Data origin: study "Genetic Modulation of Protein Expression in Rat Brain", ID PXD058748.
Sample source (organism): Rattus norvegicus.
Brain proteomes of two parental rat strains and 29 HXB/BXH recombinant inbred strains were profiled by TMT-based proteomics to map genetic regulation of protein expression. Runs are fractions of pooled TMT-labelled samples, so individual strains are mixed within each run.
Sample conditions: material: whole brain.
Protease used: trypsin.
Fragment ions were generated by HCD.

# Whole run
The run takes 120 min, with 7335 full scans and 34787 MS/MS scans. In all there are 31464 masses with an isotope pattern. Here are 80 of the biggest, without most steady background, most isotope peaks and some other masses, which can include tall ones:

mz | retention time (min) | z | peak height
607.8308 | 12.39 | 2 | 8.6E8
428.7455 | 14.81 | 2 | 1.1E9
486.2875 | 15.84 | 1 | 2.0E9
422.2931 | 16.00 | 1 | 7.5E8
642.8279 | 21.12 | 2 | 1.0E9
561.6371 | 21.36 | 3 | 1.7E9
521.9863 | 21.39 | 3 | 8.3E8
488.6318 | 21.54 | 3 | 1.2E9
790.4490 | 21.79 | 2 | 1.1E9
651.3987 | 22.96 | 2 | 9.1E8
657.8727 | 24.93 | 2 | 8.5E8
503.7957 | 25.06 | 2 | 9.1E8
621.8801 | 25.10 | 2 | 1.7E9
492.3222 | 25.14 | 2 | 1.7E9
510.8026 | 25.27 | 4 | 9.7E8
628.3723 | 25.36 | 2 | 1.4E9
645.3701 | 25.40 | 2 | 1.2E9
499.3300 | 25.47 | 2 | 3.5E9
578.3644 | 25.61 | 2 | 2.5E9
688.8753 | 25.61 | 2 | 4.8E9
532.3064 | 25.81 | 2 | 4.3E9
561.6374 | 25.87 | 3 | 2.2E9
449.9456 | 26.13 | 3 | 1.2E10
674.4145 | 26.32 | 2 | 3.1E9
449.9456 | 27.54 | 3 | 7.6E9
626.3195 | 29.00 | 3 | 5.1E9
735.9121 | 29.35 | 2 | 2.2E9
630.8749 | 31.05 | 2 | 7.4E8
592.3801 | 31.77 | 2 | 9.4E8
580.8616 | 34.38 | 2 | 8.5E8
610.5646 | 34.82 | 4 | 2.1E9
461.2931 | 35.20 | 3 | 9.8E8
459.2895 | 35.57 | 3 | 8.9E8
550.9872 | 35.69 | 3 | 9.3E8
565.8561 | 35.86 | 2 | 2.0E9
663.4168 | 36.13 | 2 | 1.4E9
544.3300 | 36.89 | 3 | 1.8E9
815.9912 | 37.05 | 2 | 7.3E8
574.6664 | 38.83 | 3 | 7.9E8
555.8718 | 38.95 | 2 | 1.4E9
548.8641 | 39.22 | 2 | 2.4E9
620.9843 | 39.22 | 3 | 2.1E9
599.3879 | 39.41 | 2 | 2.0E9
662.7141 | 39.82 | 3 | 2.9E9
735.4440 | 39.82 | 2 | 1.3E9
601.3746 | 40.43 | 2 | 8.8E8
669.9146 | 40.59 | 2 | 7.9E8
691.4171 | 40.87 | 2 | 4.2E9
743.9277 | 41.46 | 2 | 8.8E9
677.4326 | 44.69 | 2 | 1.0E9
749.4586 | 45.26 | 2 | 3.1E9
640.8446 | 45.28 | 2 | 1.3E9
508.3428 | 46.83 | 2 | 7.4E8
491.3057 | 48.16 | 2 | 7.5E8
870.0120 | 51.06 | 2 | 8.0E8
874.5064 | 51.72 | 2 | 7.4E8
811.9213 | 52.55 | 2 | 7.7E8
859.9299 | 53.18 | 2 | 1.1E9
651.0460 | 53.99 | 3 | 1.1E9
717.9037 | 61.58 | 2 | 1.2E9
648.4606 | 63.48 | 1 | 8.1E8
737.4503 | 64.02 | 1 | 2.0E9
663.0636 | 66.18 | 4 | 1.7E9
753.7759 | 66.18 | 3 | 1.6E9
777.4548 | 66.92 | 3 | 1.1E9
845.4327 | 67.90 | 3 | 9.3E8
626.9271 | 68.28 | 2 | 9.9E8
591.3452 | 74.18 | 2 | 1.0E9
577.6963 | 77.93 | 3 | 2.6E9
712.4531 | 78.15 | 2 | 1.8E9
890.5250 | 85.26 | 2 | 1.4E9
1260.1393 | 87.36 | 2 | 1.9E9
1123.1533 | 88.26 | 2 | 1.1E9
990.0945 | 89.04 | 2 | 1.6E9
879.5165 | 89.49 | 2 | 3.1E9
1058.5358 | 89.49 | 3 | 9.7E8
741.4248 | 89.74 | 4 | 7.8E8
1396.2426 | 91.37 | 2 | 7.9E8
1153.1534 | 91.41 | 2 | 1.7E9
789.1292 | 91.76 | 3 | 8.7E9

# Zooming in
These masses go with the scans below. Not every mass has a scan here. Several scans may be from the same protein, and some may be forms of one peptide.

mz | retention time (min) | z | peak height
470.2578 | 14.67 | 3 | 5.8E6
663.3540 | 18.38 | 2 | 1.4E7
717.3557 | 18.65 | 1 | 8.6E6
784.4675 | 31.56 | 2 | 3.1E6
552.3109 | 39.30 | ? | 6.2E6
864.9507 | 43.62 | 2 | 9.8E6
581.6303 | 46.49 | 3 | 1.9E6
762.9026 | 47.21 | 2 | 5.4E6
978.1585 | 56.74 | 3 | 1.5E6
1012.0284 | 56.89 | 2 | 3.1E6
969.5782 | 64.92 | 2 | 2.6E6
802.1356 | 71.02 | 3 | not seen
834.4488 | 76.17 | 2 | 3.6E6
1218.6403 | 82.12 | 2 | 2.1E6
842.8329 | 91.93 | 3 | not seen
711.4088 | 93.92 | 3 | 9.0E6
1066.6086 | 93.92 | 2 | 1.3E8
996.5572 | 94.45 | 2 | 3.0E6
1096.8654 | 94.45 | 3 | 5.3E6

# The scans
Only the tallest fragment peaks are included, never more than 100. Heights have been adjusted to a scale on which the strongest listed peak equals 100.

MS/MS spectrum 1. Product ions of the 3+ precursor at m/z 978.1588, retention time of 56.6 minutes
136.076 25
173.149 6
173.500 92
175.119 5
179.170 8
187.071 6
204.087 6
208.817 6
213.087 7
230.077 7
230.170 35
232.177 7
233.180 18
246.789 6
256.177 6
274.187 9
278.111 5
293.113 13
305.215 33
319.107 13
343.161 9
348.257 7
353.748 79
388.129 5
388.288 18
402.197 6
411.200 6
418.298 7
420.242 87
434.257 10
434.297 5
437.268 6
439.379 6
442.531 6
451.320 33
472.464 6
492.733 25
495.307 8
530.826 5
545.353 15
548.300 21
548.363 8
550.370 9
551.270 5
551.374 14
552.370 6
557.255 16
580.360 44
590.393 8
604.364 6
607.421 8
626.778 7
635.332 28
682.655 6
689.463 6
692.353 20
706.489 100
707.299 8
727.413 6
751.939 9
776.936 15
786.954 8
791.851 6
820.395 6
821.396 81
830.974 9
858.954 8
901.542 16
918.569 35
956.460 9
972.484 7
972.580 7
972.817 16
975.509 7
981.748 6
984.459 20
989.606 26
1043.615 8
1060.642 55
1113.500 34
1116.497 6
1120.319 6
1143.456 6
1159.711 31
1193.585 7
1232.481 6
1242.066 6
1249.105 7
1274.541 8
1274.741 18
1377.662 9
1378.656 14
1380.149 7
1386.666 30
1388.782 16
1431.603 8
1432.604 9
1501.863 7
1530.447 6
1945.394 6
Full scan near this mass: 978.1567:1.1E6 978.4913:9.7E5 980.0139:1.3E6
Matched peaks: 136.076 imm. Y | 187.071 internal GE | 213.087 internal PD | 230.077 internal ND | 256.177 internal VR | 293.113 internal EY | 305.215 tag ion | 319.107 internal C(+57.02)SA | 343.161 internal LND | 353.748 y3++ | 420.242 b1+ | 434.297 y1-NH3+ | 451.320 y1+ | 495.307 y6++ | 530.826 y7++ | 548.300 b2+ | 580.360 y8++ | 590.393 y2-NH3+ | 607.421 y2+ | 635.332 b3+ | 689.463 y3-NH3+ | 692.353 b4+ | 706.489 y3+ | 786.954 y12++ | 821.396 b5+ | 901.542 y5-NH3+ | 918.569 y5+ | 956.460 a6+ | 972.484 precursor-NH3+++ | 972.580 y6-NH3+ | 972.817 precursor-NH3+++ 13C | 984.459 b6+ | 989.606 y6+ | 1043.615 y7-NH3+ | 1060.642 y7+ | 1113.500 b7+ | 1159.711 y8+ | 1274.741 y9+ | 1388.782 y10+ | 1431.603 b10+ | 1432.604 b10+ 13C | 1501.863 y11+
Candidate peptides:
1. (+304.21)-DQSGEYEC(+57.02)SALNDVAAPDVRK(+304.21) | very high

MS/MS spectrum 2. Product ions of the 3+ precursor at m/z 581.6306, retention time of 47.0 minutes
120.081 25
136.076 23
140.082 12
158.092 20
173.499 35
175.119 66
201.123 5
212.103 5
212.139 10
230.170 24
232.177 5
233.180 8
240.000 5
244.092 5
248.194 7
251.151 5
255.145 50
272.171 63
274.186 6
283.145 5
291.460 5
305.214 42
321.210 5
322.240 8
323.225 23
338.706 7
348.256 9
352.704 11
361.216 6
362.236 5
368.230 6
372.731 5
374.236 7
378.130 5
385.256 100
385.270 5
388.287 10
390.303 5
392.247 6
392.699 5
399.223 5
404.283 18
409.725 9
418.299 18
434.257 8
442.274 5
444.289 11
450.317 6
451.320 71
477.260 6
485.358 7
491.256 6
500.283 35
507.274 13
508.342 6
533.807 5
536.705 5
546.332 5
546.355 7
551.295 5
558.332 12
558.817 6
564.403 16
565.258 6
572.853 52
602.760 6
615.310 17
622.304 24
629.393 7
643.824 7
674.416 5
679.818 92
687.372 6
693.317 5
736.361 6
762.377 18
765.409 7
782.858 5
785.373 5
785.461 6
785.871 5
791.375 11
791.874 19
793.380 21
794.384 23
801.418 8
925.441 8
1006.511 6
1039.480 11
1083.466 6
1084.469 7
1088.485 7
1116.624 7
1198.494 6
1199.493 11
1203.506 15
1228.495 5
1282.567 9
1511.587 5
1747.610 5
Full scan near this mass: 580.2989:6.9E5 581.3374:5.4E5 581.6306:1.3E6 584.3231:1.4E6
Matched peaks: 120.081 imm. F | 136.076 imm. Y | 158.092 y1-NH3+ | 175.119 y1+ | 244.092 internal NE | 255.145 y2-NH3+ | 272.171 y2+ | 305.214 tag ion | 352.704 b3++ | 368.230 y3-NH3+ | 378.130 internal FDD | 385.256 y3+ | 409.725 b4++ | 491.256 b5++ | 500.283 y4+ | 558.332 b2-NH3+ | 615.310 y5+ | 622.304 b7++ | 679.818 b8++ | 687.372 b3-NH3+ | 736.361 b9++ | 762.377 y6+ | 801.418 b4-NH3+ | 925.441 y7+ | 1039.480 y8+ | 1282.567 y10+
Candidate peptides:
1. (+304.21)-RNENYFDDIPR | very high

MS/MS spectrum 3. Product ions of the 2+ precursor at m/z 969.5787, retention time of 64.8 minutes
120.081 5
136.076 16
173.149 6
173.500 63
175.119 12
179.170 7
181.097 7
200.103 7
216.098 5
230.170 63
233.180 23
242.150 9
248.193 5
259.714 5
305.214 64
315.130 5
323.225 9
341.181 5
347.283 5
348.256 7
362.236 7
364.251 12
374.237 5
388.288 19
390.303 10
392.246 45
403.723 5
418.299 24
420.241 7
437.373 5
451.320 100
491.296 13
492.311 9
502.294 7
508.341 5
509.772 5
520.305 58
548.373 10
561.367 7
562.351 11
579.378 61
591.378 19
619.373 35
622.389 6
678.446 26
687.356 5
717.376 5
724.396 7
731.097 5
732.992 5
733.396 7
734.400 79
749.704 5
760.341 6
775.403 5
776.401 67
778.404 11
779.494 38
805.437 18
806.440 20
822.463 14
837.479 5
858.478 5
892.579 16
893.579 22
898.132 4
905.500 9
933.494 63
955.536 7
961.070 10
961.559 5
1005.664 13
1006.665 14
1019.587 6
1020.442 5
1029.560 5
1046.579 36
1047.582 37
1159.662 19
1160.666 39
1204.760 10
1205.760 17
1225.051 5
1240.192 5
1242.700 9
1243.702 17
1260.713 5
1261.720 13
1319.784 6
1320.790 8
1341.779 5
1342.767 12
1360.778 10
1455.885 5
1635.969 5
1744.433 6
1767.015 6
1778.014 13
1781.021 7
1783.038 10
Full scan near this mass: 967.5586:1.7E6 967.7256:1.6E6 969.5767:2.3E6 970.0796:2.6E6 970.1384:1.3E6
Matched peaks: 200.103 internal AQ | 242.150 internal QL | 305.214 tag ion | 315.130 internal DAQ | 364.251 a1+ | 392.246 b1+ | 451.320 y1+ | 492.311 a2+ | 502.294 b2-H2O+ | 520.305 b2+ | 561.367 y2-H2O+ | 562.351 y2-NH3+ | 579.378 y2+ | 591.378 a3+ | 619.373 b3+ | 678.446 y3+ | 717.376 b4-NH3+ | 734.400 b4+ | 779.494 y4+ | 805.437 b5+ | 892.579 y5+ | 905.500 a6+ | 933.494 b6+ | 961.070 precursor-NH3++ | 1005.664 y6+ | 1006.665 y6+ 13C | 1029.560 b7-NH3+ | 1046.579 b7+ | 1047.582 b7+ 13C | 1159.662 b8+ | 1204.760 y8+ | 1242.700 b9-H2O+ | 1260.713 b9+ | 1319.784 y9+ | 1320.790 y9+ 13C | 1341.779 b10-H2O+
Candidate peptides:
1. (+304.21)-SQVDAQLLTVQK(+304.21) | very high

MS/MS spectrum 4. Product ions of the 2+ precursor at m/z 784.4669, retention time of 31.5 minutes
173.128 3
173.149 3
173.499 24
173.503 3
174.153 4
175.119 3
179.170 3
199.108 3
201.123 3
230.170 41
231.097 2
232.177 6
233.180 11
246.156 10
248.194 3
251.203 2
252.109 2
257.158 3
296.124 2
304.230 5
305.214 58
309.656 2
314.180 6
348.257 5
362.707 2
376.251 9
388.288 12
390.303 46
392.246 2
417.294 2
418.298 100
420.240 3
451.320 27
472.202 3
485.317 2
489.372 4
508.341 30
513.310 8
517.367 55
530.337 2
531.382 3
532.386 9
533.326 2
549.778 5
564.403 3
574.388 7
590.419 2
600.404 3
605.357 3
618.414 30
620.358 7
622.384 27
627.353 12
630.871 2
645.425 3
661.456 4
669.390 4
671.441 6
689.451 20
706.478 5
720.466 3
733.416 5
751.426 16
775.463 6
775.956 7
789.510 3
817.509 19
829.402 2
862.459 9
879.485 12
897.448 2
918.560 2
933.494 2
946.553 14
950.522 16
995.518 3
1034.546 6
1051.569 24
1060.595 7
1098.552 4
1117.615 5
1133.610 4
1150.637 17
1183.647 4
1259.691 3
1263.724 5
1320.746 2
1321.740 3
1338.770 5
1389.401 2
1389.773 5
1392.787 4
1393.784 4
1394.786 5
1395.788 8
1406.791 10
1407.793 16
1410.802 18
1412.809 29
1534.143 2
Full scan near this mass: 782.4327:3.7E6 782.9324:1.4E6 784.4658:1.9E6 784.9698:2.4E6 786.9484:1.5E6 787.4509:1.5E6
Matched peaks: 173.128 internal VT-CO | 201.123 internal VT | 305.214 tag ion | 390.303 a1+ | 418.298 b1+ | 451.320 y1+ | 489.372 a2+ | 508.341 y2+ | 517.367 b2+ | 590.419 a3+ | 600.404 b3-H2O+ | 605.357 y3-NH3+ | 618.414 b3+ | 622.384 y3+ | 661.456 a4+ | 671.441 b4-H2O+ | 689.451 b4+ | 733.416 y4-H2O+ | 751.426 y4+ | 775.463 precursor-H2O++ | 775.956 precursor-NH3++ | 789.510 a5+ | 817.509 b5+ | 862.459 y5-NH3+ | 879.485 y5+ | 918.560 a6+ | 933.494 y6-NH3+ | 946.553 b6+ | 950.522 y6+ | 1034.546 y7-NH3+ | 1051.569 y7+ | 1060.595 b7+ | 1117.615 b8+ | 1133.610 y8-NH3+ | 1150.637 y8+
Candidate peptides:
1. (+304.21)-IVTAQENGK(+304.21) | very high

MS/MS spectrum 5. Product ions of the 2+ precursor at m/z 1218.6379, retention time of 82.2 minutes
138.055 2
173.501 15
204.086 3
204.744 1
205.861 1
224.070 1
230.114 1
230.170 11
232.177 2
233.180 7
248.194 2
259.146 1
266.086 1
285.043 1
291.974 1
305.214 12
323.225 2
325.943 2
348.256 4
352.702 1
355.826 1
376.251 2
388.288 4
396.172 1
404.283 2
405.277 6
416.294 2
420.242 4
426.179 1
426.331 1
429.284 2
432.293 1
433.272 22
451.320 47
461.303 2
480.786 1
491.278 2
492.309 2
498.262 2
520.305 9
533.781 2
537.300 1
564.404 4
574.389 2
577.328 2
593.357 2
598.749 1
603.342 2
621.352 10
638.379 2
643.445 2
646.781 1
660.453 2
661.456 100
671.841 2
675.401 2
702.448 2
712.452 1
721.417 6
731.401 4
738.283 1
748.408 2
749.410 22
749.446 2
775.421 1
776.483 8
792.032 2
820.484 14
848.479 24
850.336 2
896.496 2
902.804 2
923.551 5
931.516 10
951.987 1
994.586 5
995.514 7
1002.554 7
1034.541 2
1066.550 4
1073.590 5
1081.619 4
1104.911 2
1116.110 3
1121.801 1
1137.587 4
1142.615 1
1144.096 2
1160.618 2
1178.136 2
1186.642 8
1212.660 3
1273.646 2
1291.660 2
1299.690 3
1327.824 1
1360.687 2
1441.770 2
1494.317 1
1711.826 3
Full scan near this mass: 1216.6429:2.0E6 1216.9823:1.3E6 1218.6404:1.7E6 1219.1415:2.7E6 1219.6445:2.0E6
Matched peaks: 230.114 internal TQ | 305.214 tag ion | 405.277 a1+ | 433.272 b1+ | 451.320 y1+ | 492.309 a2+ | 520.305 b2+ | 564.404 y2+ | 593.357 a3+ | 603.342 b3-H2O+ | 621.352 b3+ | 643.445 y3-H2O+ | 661.456 y3+ | 721.417 a4+ | 731.401 b4-H2O+ | 749.410 b4+ | 776.483 y4+ | 820.484 a5+ | 848.479 b5+ | 923.551 y5+ | 931.516 b6-CH4SO+ | 994.586 y6+ | 995.514 b6+ | 1002.554 b7-CH4SO+ | 1066.550 b7+ | 1073.590 b8-CH4SO+ | 1081.619 y7+ | 1137.587 b8+ | 1160.618 b9-CH4SO+ | 1186.642 precursor-CH4SO++ | 1212.660 y8+ | 1291.660 b10-CH4SO+ | 1299.690 y9+ | 1441.770 y11+ | 1711.826 b14-CH4SO+
Candidate peptides:
1. (+304.21)-QSTQVM(+15.99)AASMSAFDPLK(+304.21) | very high

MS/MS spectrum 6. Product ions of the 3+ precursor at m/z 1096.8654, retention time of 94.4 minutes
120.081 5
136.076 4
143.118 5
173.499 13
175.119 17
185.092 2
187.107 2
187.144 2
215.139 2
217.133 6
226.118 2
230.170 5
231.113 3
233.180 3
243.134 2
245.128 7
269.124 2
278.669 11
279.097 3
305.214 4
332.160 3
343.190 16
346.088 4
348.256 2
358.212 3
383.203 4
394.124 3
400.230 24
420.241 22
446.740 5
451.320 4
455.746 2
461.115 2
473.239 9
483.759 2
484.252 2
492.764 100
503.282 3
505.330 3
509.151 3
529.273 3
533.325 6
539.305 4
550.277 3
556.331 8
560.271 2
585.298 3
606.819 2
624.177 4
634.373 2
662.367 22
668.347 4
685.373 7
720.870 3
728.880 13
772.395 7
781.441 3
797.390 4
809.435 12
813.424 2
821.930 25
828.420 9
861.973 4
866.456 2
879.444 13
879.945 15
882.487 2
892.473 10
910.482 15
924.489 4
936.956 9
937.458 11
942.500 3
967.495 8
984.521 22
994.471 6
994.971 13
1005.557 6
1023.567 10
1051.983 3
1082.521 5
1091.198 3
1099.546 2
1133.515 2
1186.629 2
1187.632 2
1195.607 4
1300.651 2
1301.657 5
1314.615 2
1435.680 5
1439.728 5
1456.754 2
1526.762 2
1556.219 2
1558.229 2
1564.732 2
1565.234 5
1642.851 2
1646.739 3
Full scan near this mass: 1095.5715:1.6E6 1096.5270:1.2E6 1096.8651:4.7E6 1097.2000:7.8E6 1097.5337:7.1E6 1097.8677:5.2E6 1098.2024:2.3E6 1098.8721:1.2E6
Matched peaks: 120.081 imm. F | 136.076 imm. Y | 175.119 y1+ | 185.092 internal SP | 187.107 internal VS | 187.144 internal TI-CO | 215.139 internal TI | 217.133 internal PF-CO | 226.118 internal PQ | 243.134 internal LE | 245.128 internal PF | 278.669 y4++ | 279.097 internal YD | 305.214 tag ion | 332.160 internal SPF | 343.190 y5++ | 346.088 internal DDD | 358.212 internal PFL | 383.203 y3-NH3+ | 394.124 internal YDD | 400.230 y3+ | 420.241 b1+ | 461.115 internal DDDD | 473.239 internal PFLD | 483.759 y8-H2O++ | 484.252 y8-NH3++ | 492.764 y8++ | 505.330 a2+ | 509.151 internal YDDD | 533.325 b2+ | 539.305 y4-NH3+ | 550.277 y9++ | 556.331 y4+ | 606.819 y10++ | 634.373 a3+ | 662.367 b3+ | 668.347 y5-NH3+ | 685.373 y5+ | 728.880 y12++ | 772.395 y13++ | 781.441 a4+ | 797.390 y6-NH3+ | 809.435 b4+ | 813.424 y14-NH3++ | 821.930 y14++ | 879.444 y15++ | 879.945 y15++ 13C | 882.487 a5+ | 892.473 b5-H2O+ | 910.482 b5+ | 936.956 y16++ | 937.458 y16++ 13C | 967.495 y8-NH3+ | 984.521 y8+ | 994.471 y17++ | 994.971 y17++ 13C | 1005.557 b6-H2O+ | 1023.567 b6+ | 1051.983 y18++ | 1082.521 y9-NH3+ | 1091.198 precursor-NH3+++ | 1099.546 y9+ | 1133.515 y19++ | 1186.629 b7+ | 1187.632 b7+ 13C | 1195.607 y10-NH3+ | 1301.657 b8+ | 1439.728 y12-NH3+ | 1456.754 y12+ | 1526.762 y13-NH3+ | 1642.851 y14+ | 1646.739 b11+
Candidate peptides:
1. (+304.21)-DLEFTIYDDDDVSPFLDGLEERPQR | very high

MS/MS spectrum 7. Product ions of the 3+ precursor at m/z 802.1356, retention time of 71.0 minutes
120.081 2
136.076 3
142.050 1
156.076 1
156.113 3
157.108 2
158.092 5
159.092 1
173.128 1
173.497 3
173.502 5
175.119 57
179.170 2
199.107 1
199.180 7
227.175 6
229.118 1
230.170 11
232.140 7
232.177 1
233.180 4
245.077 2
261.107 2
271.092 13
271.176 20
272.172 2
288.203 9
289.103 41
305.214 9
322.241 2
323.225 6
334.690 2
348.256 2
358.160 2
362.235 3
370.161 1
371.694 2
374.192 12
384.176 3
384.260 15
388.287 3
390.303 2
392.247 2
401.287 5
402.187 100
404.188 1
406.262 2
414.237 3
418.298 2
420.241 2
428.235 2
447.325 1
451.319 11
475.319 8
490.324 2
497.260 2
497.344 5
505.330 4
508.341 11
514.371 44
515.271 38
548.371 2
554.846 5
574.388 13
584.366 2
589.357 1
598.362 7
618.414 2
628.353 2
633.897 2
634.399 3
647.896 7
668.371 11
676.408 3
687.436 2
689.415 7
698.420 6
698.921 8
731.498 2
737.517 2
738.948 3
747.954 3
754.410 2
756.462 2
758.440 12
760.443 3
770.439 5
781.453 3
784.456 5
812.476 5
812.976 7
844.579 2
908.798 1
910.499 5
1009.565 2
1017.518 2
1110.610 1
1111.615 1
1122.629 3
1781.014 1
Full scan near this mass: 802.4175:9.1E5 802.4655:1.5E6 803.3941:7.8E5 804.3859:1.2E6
Matched peaks: 305.214 tag ion | 334.690 y3++ | 451.319 y1+ | 490.324 b3++ | 508.341 y2+ | 554.846 b4++ | 589.357 b5-H2O++ | 598.362 b5++ | 647.896 b6++ | 668.371 y3+ | 689.415 b7-H2O++ | 698.420 b7++ | 698.921 b7++ 13C | 737.517 b1+ | 738.948 b8-H2O++ | 747.954 b8++ | 781.453 y4+ | 812.476 b9++ | 812.976 b9++ 13C | 910.499 y5+ | 1009.565 y6+ | 1110.610 y7+ | 1111.615 y7+ 13C
Candidate peptides:
1. (+304.21)-K(+304.21)LEESVTVEIC(+57.02)GK(+304.21) | high

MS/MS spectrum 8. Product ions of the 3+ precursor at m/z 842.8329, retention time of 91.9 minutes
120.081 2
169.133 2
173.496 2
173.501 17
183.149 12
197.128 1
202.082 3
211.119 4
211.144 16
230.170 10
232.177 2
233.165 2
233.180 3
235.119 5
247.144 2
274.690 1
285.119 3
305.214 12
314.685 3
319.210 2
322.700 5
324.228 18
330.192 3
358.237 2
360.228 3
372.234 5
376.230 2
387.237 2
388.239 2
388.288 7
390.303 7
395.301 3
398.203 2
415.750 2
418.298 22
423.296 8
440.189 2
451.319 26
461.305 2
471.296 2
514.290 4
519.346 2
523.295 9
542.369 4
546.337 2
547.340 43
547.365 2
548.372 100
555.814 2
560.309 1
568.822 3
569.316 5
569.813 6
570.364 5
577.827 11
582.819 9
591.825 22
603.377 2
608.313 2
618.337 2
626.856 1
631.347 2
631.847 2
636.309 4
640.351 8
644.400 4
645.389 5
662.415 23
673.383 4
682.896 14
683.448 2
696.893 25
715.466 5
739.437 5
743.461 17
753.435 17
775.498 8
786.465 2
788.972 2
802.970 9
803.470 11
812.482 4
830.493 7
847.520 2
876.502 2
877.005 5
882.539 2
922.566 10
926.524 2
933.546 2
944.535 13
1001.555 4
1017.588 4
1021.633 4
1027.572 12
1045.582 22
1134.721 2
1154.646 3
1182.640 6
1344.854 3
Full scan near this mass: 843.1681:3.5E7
Matched peaks: 120.081 imm. F | 169.133 internal PV-CO | 183.149 internal PL-CO | 197.128 internal PV | 202.082 internal SN | 211.144 internal PL | 235.119 internal HP | 247.144 internal VF | 274.690 y2++ | 305.214 tag ion | 324.228 internal PLL | 360.228 internal LVF | 390.303 a1+ | 398.203 internal PVSN | 418.298 b1+ | 423.296 internal PLLV | 440.189 internal SNTH | 451.319 y1+ | 519.346 a2+ | 547.340 b2+ | 548.372 y2+ | 570.364 internal PLLVF | 582.819 b8-H2O++ | 591.825 b8++ | 631.347 b9-H2O++ | 631.847 b9-H2O++ 13C | 636.309 internal PVSNTH | 640.351 b9++ | 644.400 y3-H2O+ | 645.389 y3-NH3+ | 662.415 y3+ | 683.448 internal PLLVFI | 696.893 b10++ | 715.466 a4+ | 743.461 b4+ | 753.435 b11++ | 775.498 y4+ | 802.970 b12++ | 803.470 b12++ 13C | 812.482 b5-H2O+ | 830.493 b5+ | 876.502 b13++ | 922.566 y5+ | 926.524 b6-H2O+ | 933.546 y14-NH3++ | 944.535 b6+ | 1017.588 a7+ | 1021.633 y6+ | 1027.572 b7-H2O+ | 1045.582 b7+ | 1134.721 y7+ | 1154.646 a8+ | 1182.640 b8+ | 1344.854 y9+
Candidate peptides:
1. (+304.21)-IEPVSNTHPLLVFINPK(+304.21) | very high

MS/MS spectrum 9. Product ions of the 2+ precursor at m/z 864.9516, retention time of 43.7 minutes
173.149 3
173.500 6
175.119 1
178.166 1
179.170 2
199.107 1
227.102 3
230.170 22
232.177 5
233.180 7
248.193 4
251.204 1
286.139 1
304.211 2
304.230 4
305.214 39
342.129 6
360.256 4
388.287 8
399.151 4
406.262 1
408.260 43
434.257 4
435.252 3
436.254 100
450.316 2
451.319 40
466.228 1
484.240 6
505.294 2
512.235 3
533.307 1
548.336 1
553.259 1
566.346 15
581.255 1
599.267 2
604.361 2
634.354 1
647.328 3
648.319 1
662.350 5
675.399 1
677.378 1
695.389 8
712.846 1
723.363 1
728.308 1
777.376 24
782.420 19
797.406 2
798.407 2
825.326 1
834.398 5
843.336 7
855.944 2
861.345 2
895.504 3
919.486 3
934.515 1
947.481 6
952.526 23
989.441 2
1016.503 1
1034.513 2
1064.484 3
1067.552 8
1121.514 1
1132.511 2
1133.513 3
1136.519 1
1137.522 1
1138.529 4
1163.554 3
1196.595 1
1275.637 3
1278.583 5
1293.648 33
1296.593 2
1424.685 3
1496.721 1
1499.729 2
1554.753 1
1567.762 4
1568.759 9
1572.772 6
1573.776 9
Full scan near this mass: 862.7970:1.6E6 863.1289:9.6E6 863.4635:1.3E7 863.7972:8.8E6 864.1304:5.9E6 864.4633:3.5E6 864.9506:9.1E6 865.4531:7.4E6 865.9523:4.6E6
Matched peaks: 199.107 internal PE-CO | 227.102 internal PE | 286.139 internal DGL | 305.214 tag ion | 342.129 internal PED | 399.151 internal PEDG | 408.260 a1+ | 436.254 b1+ | 451.319 y1+ | 512.235 internal PEDGL | 533.307 b2+ | 548.336 y2-H2O+ | 566.346 y2+ | 599.267 internal PEDGLS | 634.354 a3+ | 647.328 y9++ | 662.350 b3+ | 677.378 y3-H2O+ | 695.389 y3+ | 777.376 b4+ | 782.420 y4+ | 834.398 b5+ | 855.944 precursor-H2O++ | 895.504 y5+ | 919.486 a6+ | 934.515 y6-H2O+ | 947.481 b6+ | 952.526 y6+ | 1016.503 b7-H2O+ | 1034.513 b7+ | 1067.552 y7+ | 1163.554 b8+ | 1196.595 y8+ | 1275.637 y9-H2O+ | 1278.583 b9+ | 1293.648 y9+
Candidate peptides:
1. (+304.21)-MPEDGLSEDK(+304.21) | very high

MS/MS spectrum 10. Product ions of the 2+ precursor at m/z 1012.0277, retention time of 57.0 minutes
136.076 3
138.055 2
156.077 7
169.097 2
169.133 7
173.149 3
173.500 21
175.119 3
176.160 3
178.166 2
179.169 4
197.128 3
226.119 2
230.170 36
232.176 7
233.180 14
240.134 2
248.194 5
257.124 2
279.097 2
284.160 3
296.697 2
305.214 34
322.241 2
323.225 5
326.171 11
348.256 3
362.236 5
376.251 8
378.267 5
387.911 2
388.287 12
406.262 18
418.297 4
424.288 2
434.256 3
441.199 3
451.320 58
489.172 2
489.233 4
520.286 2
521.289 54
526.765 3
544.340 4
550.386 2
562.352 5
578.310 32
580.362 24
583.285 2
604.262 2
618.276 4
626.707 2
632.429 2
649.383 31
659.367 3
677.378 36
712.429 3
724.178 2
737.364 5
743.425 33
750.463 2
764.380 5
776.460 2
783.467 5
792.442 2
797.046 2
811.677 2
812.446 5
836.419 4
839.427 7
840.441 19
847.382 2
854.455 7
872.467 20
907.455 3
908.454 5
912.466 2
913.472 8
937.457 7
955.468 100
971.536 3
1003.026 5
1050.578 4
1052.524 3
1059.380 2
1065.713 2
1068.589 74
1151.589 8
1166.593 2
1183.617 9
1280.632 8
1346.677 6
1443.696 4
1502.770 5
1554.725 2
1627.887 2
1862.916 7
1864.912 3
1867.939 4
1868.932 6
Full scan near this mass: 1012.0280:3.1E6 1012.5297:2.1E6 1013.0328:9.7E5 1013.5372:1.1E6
Matched peaks: 136.076 imm. Y | 169.133 internal PV-CO | 197.128 internal PV | 279.097 internal YD | 305.214 tag ion | 326.171 internal PVE | 378.267 a1+ | 406.262 b1+ | 441.199 internal DPVE | 451.320 y1+ | 489.233 internal PVEY | 521.289 b2+ | 562.352 y2-H2O+ | 578.310 b3+ | 580.362 y2+ | 618.276 internal PVEYE | 649.383 a4+ | 659.367 b4-H2O+ | 677.378 b4+ | 743.425 y3+ | 812.446 a5+ | 840.441 b5+ | 854.455 y4-H2O+ | 872.467 y4+ | 937.457 b6-H2O+ | 955.468 b6+ | 971.536 y5+ | 1003.026 precursor-H2O++ | 1050.578 y6-H2O+ | 1052.524 b7+ | 1068.589 y6+ | 1151.589 b8+ | 1166.593 y7-NH3+ | 1183.617 y7+ | 1280.632 b9+ | 1346.677 y8+ | 1443.696 b10+ | 1502.770 y10+ | 1554.725 b11-H2O+
Candidate peptides:
1. (+304.21)-TDGVYDPVEYEK(+304.21) | very high

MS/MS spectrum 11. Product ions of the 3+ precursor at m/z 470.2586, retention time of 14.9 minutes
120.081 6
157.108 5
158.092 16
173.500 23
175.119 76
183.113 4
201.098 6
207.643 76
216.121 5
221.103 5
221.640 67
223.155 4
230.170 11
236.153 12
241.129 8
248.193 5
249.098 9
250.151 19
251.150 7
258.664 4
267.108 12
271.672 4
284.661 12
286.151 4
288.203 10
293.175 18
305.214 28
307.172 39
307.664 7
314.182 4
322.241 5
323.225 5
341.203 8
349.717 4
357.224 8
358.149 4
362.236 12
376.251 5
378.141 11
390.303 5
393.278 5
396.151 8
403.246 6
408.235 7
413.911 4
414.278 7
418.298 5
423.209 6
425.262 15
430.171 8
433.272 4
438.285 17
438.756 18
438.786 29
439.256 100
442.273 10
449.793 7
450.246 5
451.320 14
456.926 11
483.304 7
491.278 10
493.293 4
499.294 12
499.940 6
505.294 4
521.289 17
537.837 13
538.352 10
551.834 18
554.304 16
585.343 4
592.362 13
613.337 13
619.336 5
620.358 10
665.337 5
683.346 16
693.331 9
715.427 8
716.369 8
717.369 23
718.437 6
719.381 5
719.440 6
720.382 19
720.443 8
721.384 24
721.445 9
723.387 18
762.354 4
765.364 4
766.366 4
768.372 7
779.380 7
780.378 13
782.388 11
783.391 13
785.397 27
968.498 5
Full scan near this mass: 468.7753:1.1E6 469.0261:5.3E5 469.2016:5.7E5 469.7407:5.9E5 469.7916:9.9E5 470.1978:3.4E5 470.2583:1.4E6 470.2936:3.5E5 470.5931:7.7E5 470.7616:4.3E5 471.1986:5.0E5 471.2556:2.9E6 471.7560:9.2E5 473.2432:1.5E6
Matched peaks: 157.108 y1-H2O+ | 158.092 y1-NH3+ | 175.119 y1+ | 221.640 b1++ | 250.151 b2++ | 288.203 y2+ | 305.214 tag ion | 307.172 b3++ | 378.141 internal EEH-H2O | 396.151 internal EEH | 408.235 y3-NH3+ | 414.278 a1+ | 425.262 y3+ | 442.273 b1+ | 499.294 b2+ | 554.304 y4+ | 585.343 a3+ | 613.337 b3+ | 665.337 y5-H2O+ | 683.346 y5+
Candidate peptides:
1. (+304.21)-HGNIEEHLR | very high

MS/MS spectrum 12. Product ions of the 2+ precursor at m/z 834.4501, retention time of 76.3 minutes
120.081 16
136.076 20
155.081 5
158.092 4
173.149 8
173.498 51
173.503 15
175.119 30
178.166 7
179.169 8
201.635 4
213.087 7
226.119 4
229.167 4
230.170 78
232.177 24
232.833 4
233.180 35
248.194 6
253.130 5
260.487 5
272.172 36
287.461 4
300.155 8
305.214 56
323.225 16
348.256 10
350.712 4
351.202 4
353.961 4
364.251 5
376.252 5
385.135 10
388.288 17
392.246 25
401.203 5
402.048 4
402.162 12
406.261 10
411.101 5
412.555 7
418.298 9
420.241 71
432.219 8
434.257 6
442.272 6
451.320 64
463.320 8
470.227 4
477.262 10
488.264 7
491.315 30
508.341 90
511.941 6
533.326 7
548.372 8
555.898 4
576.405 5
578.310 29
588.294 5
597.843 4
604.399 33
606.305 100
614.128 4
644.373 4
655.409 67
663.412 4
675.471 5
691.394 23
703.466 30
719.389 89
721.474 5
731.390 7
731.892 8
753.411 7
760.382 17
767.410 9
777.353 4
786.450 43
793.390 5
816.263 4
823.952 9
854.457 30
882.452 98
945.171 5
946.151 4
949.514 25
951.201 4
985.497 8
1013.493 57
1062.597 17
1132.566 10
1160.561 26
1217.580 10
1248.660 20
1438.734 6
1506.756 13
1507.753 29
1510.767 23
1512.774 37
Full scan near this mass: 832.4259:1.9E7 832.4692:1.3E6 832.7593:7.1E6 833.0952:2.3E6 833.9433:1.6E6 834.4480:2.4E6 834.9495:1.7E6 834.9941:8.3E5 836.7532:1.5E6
Matched peaks: 120.081 imm. F | 136.076 imm. Y | 300.155 internal GEL | 305.214 tag ion | 392.246 a1+ | 420.241 b1+ | 451.320 y1+ | 477.262 b2+ | 491.315 y2-NH3+ | 508.341 y2+ | 578.310 a3+ | 588.294 b3-H2O+ | 606.305 b3+ | 655.409 y3+ | 691.394 a4+ | 719.389 b4+ | 786.450 y4+ | 854.457 a5+ | 882.452 b5+ | 949.514 y5+ | 985.497 a6+ | 1013.493 b6+ | 1062.597 y6+ | 1132.566 a7+ | 1160.561 b7+ | 1217.580 b8+ | 1248.660 y8+
Candidate peptides:
1. (+304.21)-DGELYMFGK(+304.21) | very high

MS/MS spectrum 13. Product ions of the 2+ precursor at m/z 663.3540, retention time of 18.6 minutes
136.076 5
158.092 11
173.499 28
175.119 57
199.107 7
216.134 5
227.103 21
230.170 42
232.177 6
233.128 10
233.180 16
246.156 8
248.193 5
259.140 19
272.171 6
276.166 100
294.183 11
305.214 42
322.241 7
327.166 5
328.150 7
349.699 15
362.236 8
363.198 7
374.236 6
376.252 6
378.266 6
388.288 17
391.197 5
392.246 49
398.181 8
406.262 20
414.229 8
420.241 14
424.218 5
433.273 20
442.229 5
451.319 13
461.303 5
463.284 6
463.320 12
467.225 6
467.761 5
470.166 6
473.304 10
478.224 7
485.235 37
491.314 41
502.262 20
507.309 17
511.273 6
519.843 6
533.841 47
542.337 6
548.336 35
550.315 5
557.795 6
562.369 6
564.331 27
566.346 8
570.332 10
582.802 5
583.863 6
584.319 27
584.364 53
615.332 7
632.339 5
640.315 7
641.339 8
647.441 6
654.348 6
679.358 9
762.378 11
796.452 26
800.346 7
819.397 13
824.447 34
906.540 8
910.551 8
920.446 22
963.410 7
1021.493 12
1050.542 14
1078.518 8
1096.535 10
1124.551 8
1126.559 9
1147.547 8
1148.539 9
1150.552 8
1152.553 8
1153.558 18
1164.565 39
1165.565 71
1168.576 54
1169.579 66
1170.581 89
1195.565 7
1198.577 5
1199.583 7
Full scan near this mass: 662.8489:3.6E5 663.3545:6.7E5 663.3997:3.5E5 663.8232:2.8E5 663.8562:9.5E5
Matched peaks: 136.076 imm. Y | 158.092 y1-NH3+ | 175.119 y1+ | 259.140 y2-NH3+ | 276.166 y2+ | 305.214 tag ion | 328.150 internal PET | 378.266 a1+ | 406.262 b1+ | 485.235 y4-NH3+ | 502.262 y4+ | 507.309 b2+ | 564.331 b3+ | 654.348 precursor-H2O++ | 762.378 y6+ | 796.452 a5+ | 819.397 y7+ | 824.447 b5+ | 920.446 y8+ | 1050.542 b7+
Candidate peptides:
1. (+304.21)-TTGPYPETR | very high

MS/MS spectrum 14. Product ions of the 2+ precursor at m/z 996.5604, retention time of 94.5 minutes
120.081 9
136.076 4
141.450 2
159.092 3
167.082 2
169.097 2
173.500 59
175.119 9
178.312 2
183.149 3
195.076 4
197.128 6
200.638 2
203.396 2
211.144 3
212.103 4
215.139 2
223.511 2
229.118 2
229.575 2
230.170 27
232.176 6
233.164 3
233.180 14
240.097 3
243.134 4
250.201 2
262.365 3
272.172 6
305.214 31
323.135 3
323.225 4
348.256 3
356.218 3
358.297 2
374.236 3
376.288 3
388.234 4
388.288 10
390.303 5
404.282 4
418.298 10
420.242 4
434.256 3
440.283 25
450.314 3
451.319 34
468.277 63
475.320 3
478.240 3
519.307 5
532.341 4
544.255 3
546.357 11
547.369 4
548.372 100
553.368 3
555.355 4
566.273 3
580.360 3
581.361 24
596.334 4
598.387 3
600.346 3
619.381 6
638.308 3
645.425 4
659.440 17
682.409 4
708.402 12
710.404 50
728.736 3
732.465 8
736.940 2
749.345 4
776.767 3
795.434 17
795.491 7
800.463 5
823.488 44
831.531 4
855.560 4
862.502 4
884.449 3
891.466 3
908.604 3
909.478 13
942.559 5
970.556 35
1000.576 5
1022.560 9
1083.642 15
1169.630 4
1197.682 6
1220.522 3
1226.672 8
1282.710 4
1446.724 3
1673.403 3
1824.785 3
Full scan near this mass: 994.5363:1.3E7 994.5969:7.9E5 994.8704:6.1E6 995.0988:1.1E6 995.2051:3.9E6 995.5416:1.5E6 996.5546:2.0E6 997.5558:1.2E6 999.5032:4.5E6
Matched peaks: 120.081 imm. F | 136.076 imm. Y | 215.139 internal IE-CO | 243.134 internal IE | 305.214 tag ion | 356.218 internal IEL | 440.283 a1+ | 451.319 y1+ | 468.277 b1+ | 548.372 y2+ | 553.368 a2+ | 581.361 b2+ | 682.409 a3+ | 708.402 y3+ | 710.404 b3+ | 795.434 y4+ | 795.491 a4+ | 823.488 b4+ | 891.466 y5-H2O+ | 909.478 y5+ | 942.559 a5+ | 970.556 b5+ | 1022.560 y6+ | 1083.642 b6+ | 1169.630 y7+ | 1197.682 b7+ | 1282.710 y8+
Candidate peptides:
1. (+304.21)-YIELFLNSC(+57.02)PK(+304.21) | very high

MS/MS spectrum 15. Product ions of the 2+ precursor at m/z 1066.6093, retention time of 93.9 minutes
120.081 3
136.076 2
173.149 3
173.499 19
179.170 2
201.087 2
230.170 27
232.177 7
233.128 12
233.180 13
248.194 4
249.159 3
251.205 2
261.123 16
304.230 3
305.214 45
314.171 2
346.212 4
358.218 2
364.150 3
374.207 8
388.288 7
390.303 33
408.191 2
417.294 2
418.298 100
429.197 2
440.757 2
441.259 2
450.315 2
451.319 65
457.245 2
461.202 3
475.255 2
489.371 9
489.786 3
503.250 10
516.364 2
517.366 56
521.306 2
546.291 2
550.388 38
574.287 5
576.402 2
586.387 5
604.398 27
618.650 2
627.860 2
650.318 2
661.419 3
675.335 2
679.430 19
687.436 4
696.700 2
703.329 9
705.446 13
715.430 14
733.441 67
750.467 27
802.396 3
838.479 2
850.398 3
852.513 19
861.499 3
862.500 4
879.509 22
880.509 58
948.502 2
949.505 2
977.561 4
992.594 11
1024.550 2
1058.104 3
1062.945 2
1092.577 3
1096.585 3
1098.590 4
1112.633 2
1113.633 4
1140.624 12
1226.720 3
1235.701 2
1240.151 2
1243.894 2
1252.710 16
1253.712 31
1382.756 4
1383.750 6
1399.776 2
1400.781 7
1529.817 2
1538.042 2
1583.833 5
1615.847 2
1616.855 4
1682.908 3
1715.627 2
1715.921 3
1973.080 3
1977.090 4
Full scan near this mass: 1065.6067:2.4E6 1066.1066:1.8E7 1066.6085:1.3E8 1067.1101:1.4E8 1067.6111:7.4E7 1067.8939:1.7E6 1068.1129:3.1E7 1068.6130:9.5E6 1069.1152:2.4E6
Matched peaks: 120.081 imm. F | 136.076 imm. Y | 201.087 internal EA | 233.128 internal PY-CO | 261.123 internal PY | 305.214 tag ion | 314.171 internal IEA | 364.150 internal SEF | 374.207 internal PYI | 390.303 a1+ | 408.191 internal FPY | 418.298 b1+ | 429.197 internal EAEV | 451.319 y1+ | 461.202 internal SEFP | 489.371 a2+ | 503.250 internal PYIE | 517.366 b2+ | 550.388 y2+ | 574.287 internal PYIEA | 576.402 a3+ | 586.387 b3-H2O+ | 604.398 b3+ | 661.419 y3-H2O+ | 679.430 y3+ | 703.329 internal PYIEAE | 705.446 a4+ | 715.430 b4-H2O+ | 733.441 b4+ | 750.467 y4+ | 852.513 a5+ | 861.499 y5-H2O+ | 862.500 b5-H2O+ | 879.509 y5+ | 880.509 b5+ | 977.561 b6+ | 992.594 y6+ | 1058.104 precursor-NH3++ | 1112.633 a7+ | 1140.624 b7+ | 1235.701 b8-H2O+ | 1252.710 y8+ | 1253.712 b8+ | 1382.756 b9+ | 1383.750 b9+ 13C | 1399.776 y9+ | 1615.847 y11+ | 1616.855 y11+ 13C
Candidate peptides:
1. (+304.21)-LVSEFPYIEAEVK(+304.21) | very high

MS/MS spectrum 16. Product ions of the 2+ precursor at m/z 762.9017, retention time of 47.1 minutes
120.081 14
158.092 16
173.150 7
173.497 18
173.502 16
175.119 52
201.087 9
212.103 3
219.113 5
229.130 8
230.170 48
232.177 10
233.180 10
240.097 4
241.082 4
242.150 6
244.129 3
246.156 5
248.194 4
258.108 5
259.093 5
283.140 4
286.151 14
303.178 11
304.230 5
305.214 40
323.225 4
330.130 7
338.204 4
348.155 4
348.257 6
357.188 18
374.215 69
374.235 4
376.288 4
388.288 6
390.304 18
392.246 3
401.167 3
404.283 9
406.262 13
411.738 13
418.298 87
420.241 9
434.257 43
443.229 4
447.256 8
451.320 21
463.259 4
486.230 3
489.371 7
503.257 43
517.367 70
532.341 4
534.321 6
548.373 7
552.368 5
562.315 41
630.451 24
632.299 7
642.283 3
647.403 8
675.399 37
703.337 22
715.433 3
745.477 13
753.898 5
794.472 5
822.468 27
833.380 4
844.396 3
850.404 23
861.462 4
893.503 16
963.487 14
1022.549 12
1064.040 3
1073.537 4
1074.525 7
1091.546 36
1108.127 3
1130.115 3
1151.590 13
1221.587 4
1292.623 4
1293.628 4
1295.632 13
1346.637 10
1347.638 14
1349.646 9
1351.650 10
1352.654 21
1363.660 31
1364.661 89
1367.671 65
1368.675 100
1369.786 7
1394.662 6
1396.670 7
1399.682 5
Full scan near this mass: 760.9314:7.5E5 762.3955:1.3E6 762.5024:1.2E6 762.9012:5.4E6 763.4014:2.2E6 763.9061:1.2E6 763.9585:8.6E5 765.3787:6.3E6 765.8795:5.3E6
Matched peaks: 120.081 imm. F | 158.092 y1-NH3+ | 175.119 y1+ | 229.130 y2-NH3+ | 240.097 internal EAG-H2O | 246.156 y2+ | 258.108 internal EAG | 286.151 y3-NH3+ | 303.178 y3+ | 305.214 tag ion | 330.130 internal AEE | 348.155 internal FAE | 357.188 y4-NH3+ | 374.215 y4+ | 401.167 internal AEEA | 406.262 a1+ | 434.257 b1+ | 486.230 y5-NH3+ | 503.257 y5+ | 534.321 a2+ | 562.315 b2+ | 632.299 y6+ | 647.403 a3+ | 675.399 b3+ | 703.337 y7+ | 753.898 precursor-H2O++ | 794.472 a4+ | 822.468 b4+ | 833.380 y8-NH3+ | 850.404 y8+ | 893.503 b5+ | 963.487 y9+ | 1022.549 b6+ | 1073.537 y10-H2O+ | 1074.525 y10-NH3+ | 1091.546 y10+ | 1151.590 b7+
Candidate peptides:
1. (+304.21)-EQLFAEEAGAR | very high

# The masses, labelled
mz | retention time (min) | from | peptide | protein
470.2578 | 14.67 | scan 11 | (+304.21)-HGNIEEHLR | Ppfia4
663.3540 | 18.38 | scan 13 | (+304.21)-TTGPYPETR | Pclo
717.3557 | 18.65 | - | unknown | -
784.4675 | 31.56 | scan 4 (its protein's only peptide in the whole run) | (+304.21)-IVTAQENGK(+304.21) | Wdr44 (rests on one peptide)
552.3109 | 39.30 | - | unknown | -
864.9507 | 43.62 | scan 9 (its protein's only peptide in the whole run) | (+304.21)-MPEDGLSEDK(+304.21) | Cald1 (rests on one peptide)
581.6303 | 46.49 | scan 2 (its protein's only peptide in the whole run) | (+304.21)-RNENYFDDIPR | Anks1b (rests on one peptide)
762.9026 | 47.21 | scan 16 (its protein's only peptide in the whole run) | (+304.21)-EQLFAEEAGAR | Vwa1 (rests on one peptide)
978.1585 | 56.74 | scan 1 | (+304.21)-DQSGEYEC(+57.02)SALNDVAAPDVRK(+304.21) | Opcml
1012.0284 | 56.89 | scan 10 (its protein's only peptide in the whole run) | (+304.21)-TDGVYDPVEYEK(+304.21) | Aass (rests on one peptide)
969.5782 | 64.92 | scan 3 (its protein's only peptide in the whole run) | (+304.21)-SQVDAQLLTVQK(+304.21) | Rnf40 (rests on one peptide)
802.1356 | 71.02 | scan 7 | (+304.21)-K(+304.21)LEESVTVEIC(+57.02)GK(+304.21) | Dgka
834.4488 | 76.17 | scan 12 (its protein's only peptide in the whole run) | (+304.21)-DGELYMFGK(+304.21) | Mycbp2 (rests on one peptide)
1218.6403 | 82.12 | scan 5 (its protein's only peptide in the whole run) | (+304.21)-QSTQVM(+15.99)AASMSAFDPLK(+304.21) | Tfg (rests on one peptide)
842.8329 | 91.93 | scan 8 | (+304.21)-IEPVSNTHPLLVFINPK(+304.21) | Dgka
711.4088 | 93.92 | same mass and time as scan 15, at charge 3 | (+304.21)-LVSEFPYIEAEVK(+304.21) | Gpd2
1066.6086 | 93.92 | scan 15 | (+304.21)-LVSEFPYIEAEVK(+304.21) | Gpd2
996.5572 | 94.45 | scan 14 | (+304.21)-YIELFLNSC(+57.02)PK(+304.21) | Grsf1
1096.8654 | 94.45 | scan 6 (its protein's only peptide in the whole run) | (+304.21)-DLEFTIYDDDDVSPFLDGLEERPQR | Psma1 (rests on one peptide)

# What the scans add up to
- Scans 7 and 8: 2 peptides of Diacylglycerol kinase alpha (Dgka, P51556). These scans cover residues 361-377 and 565-577 of its 727 residues.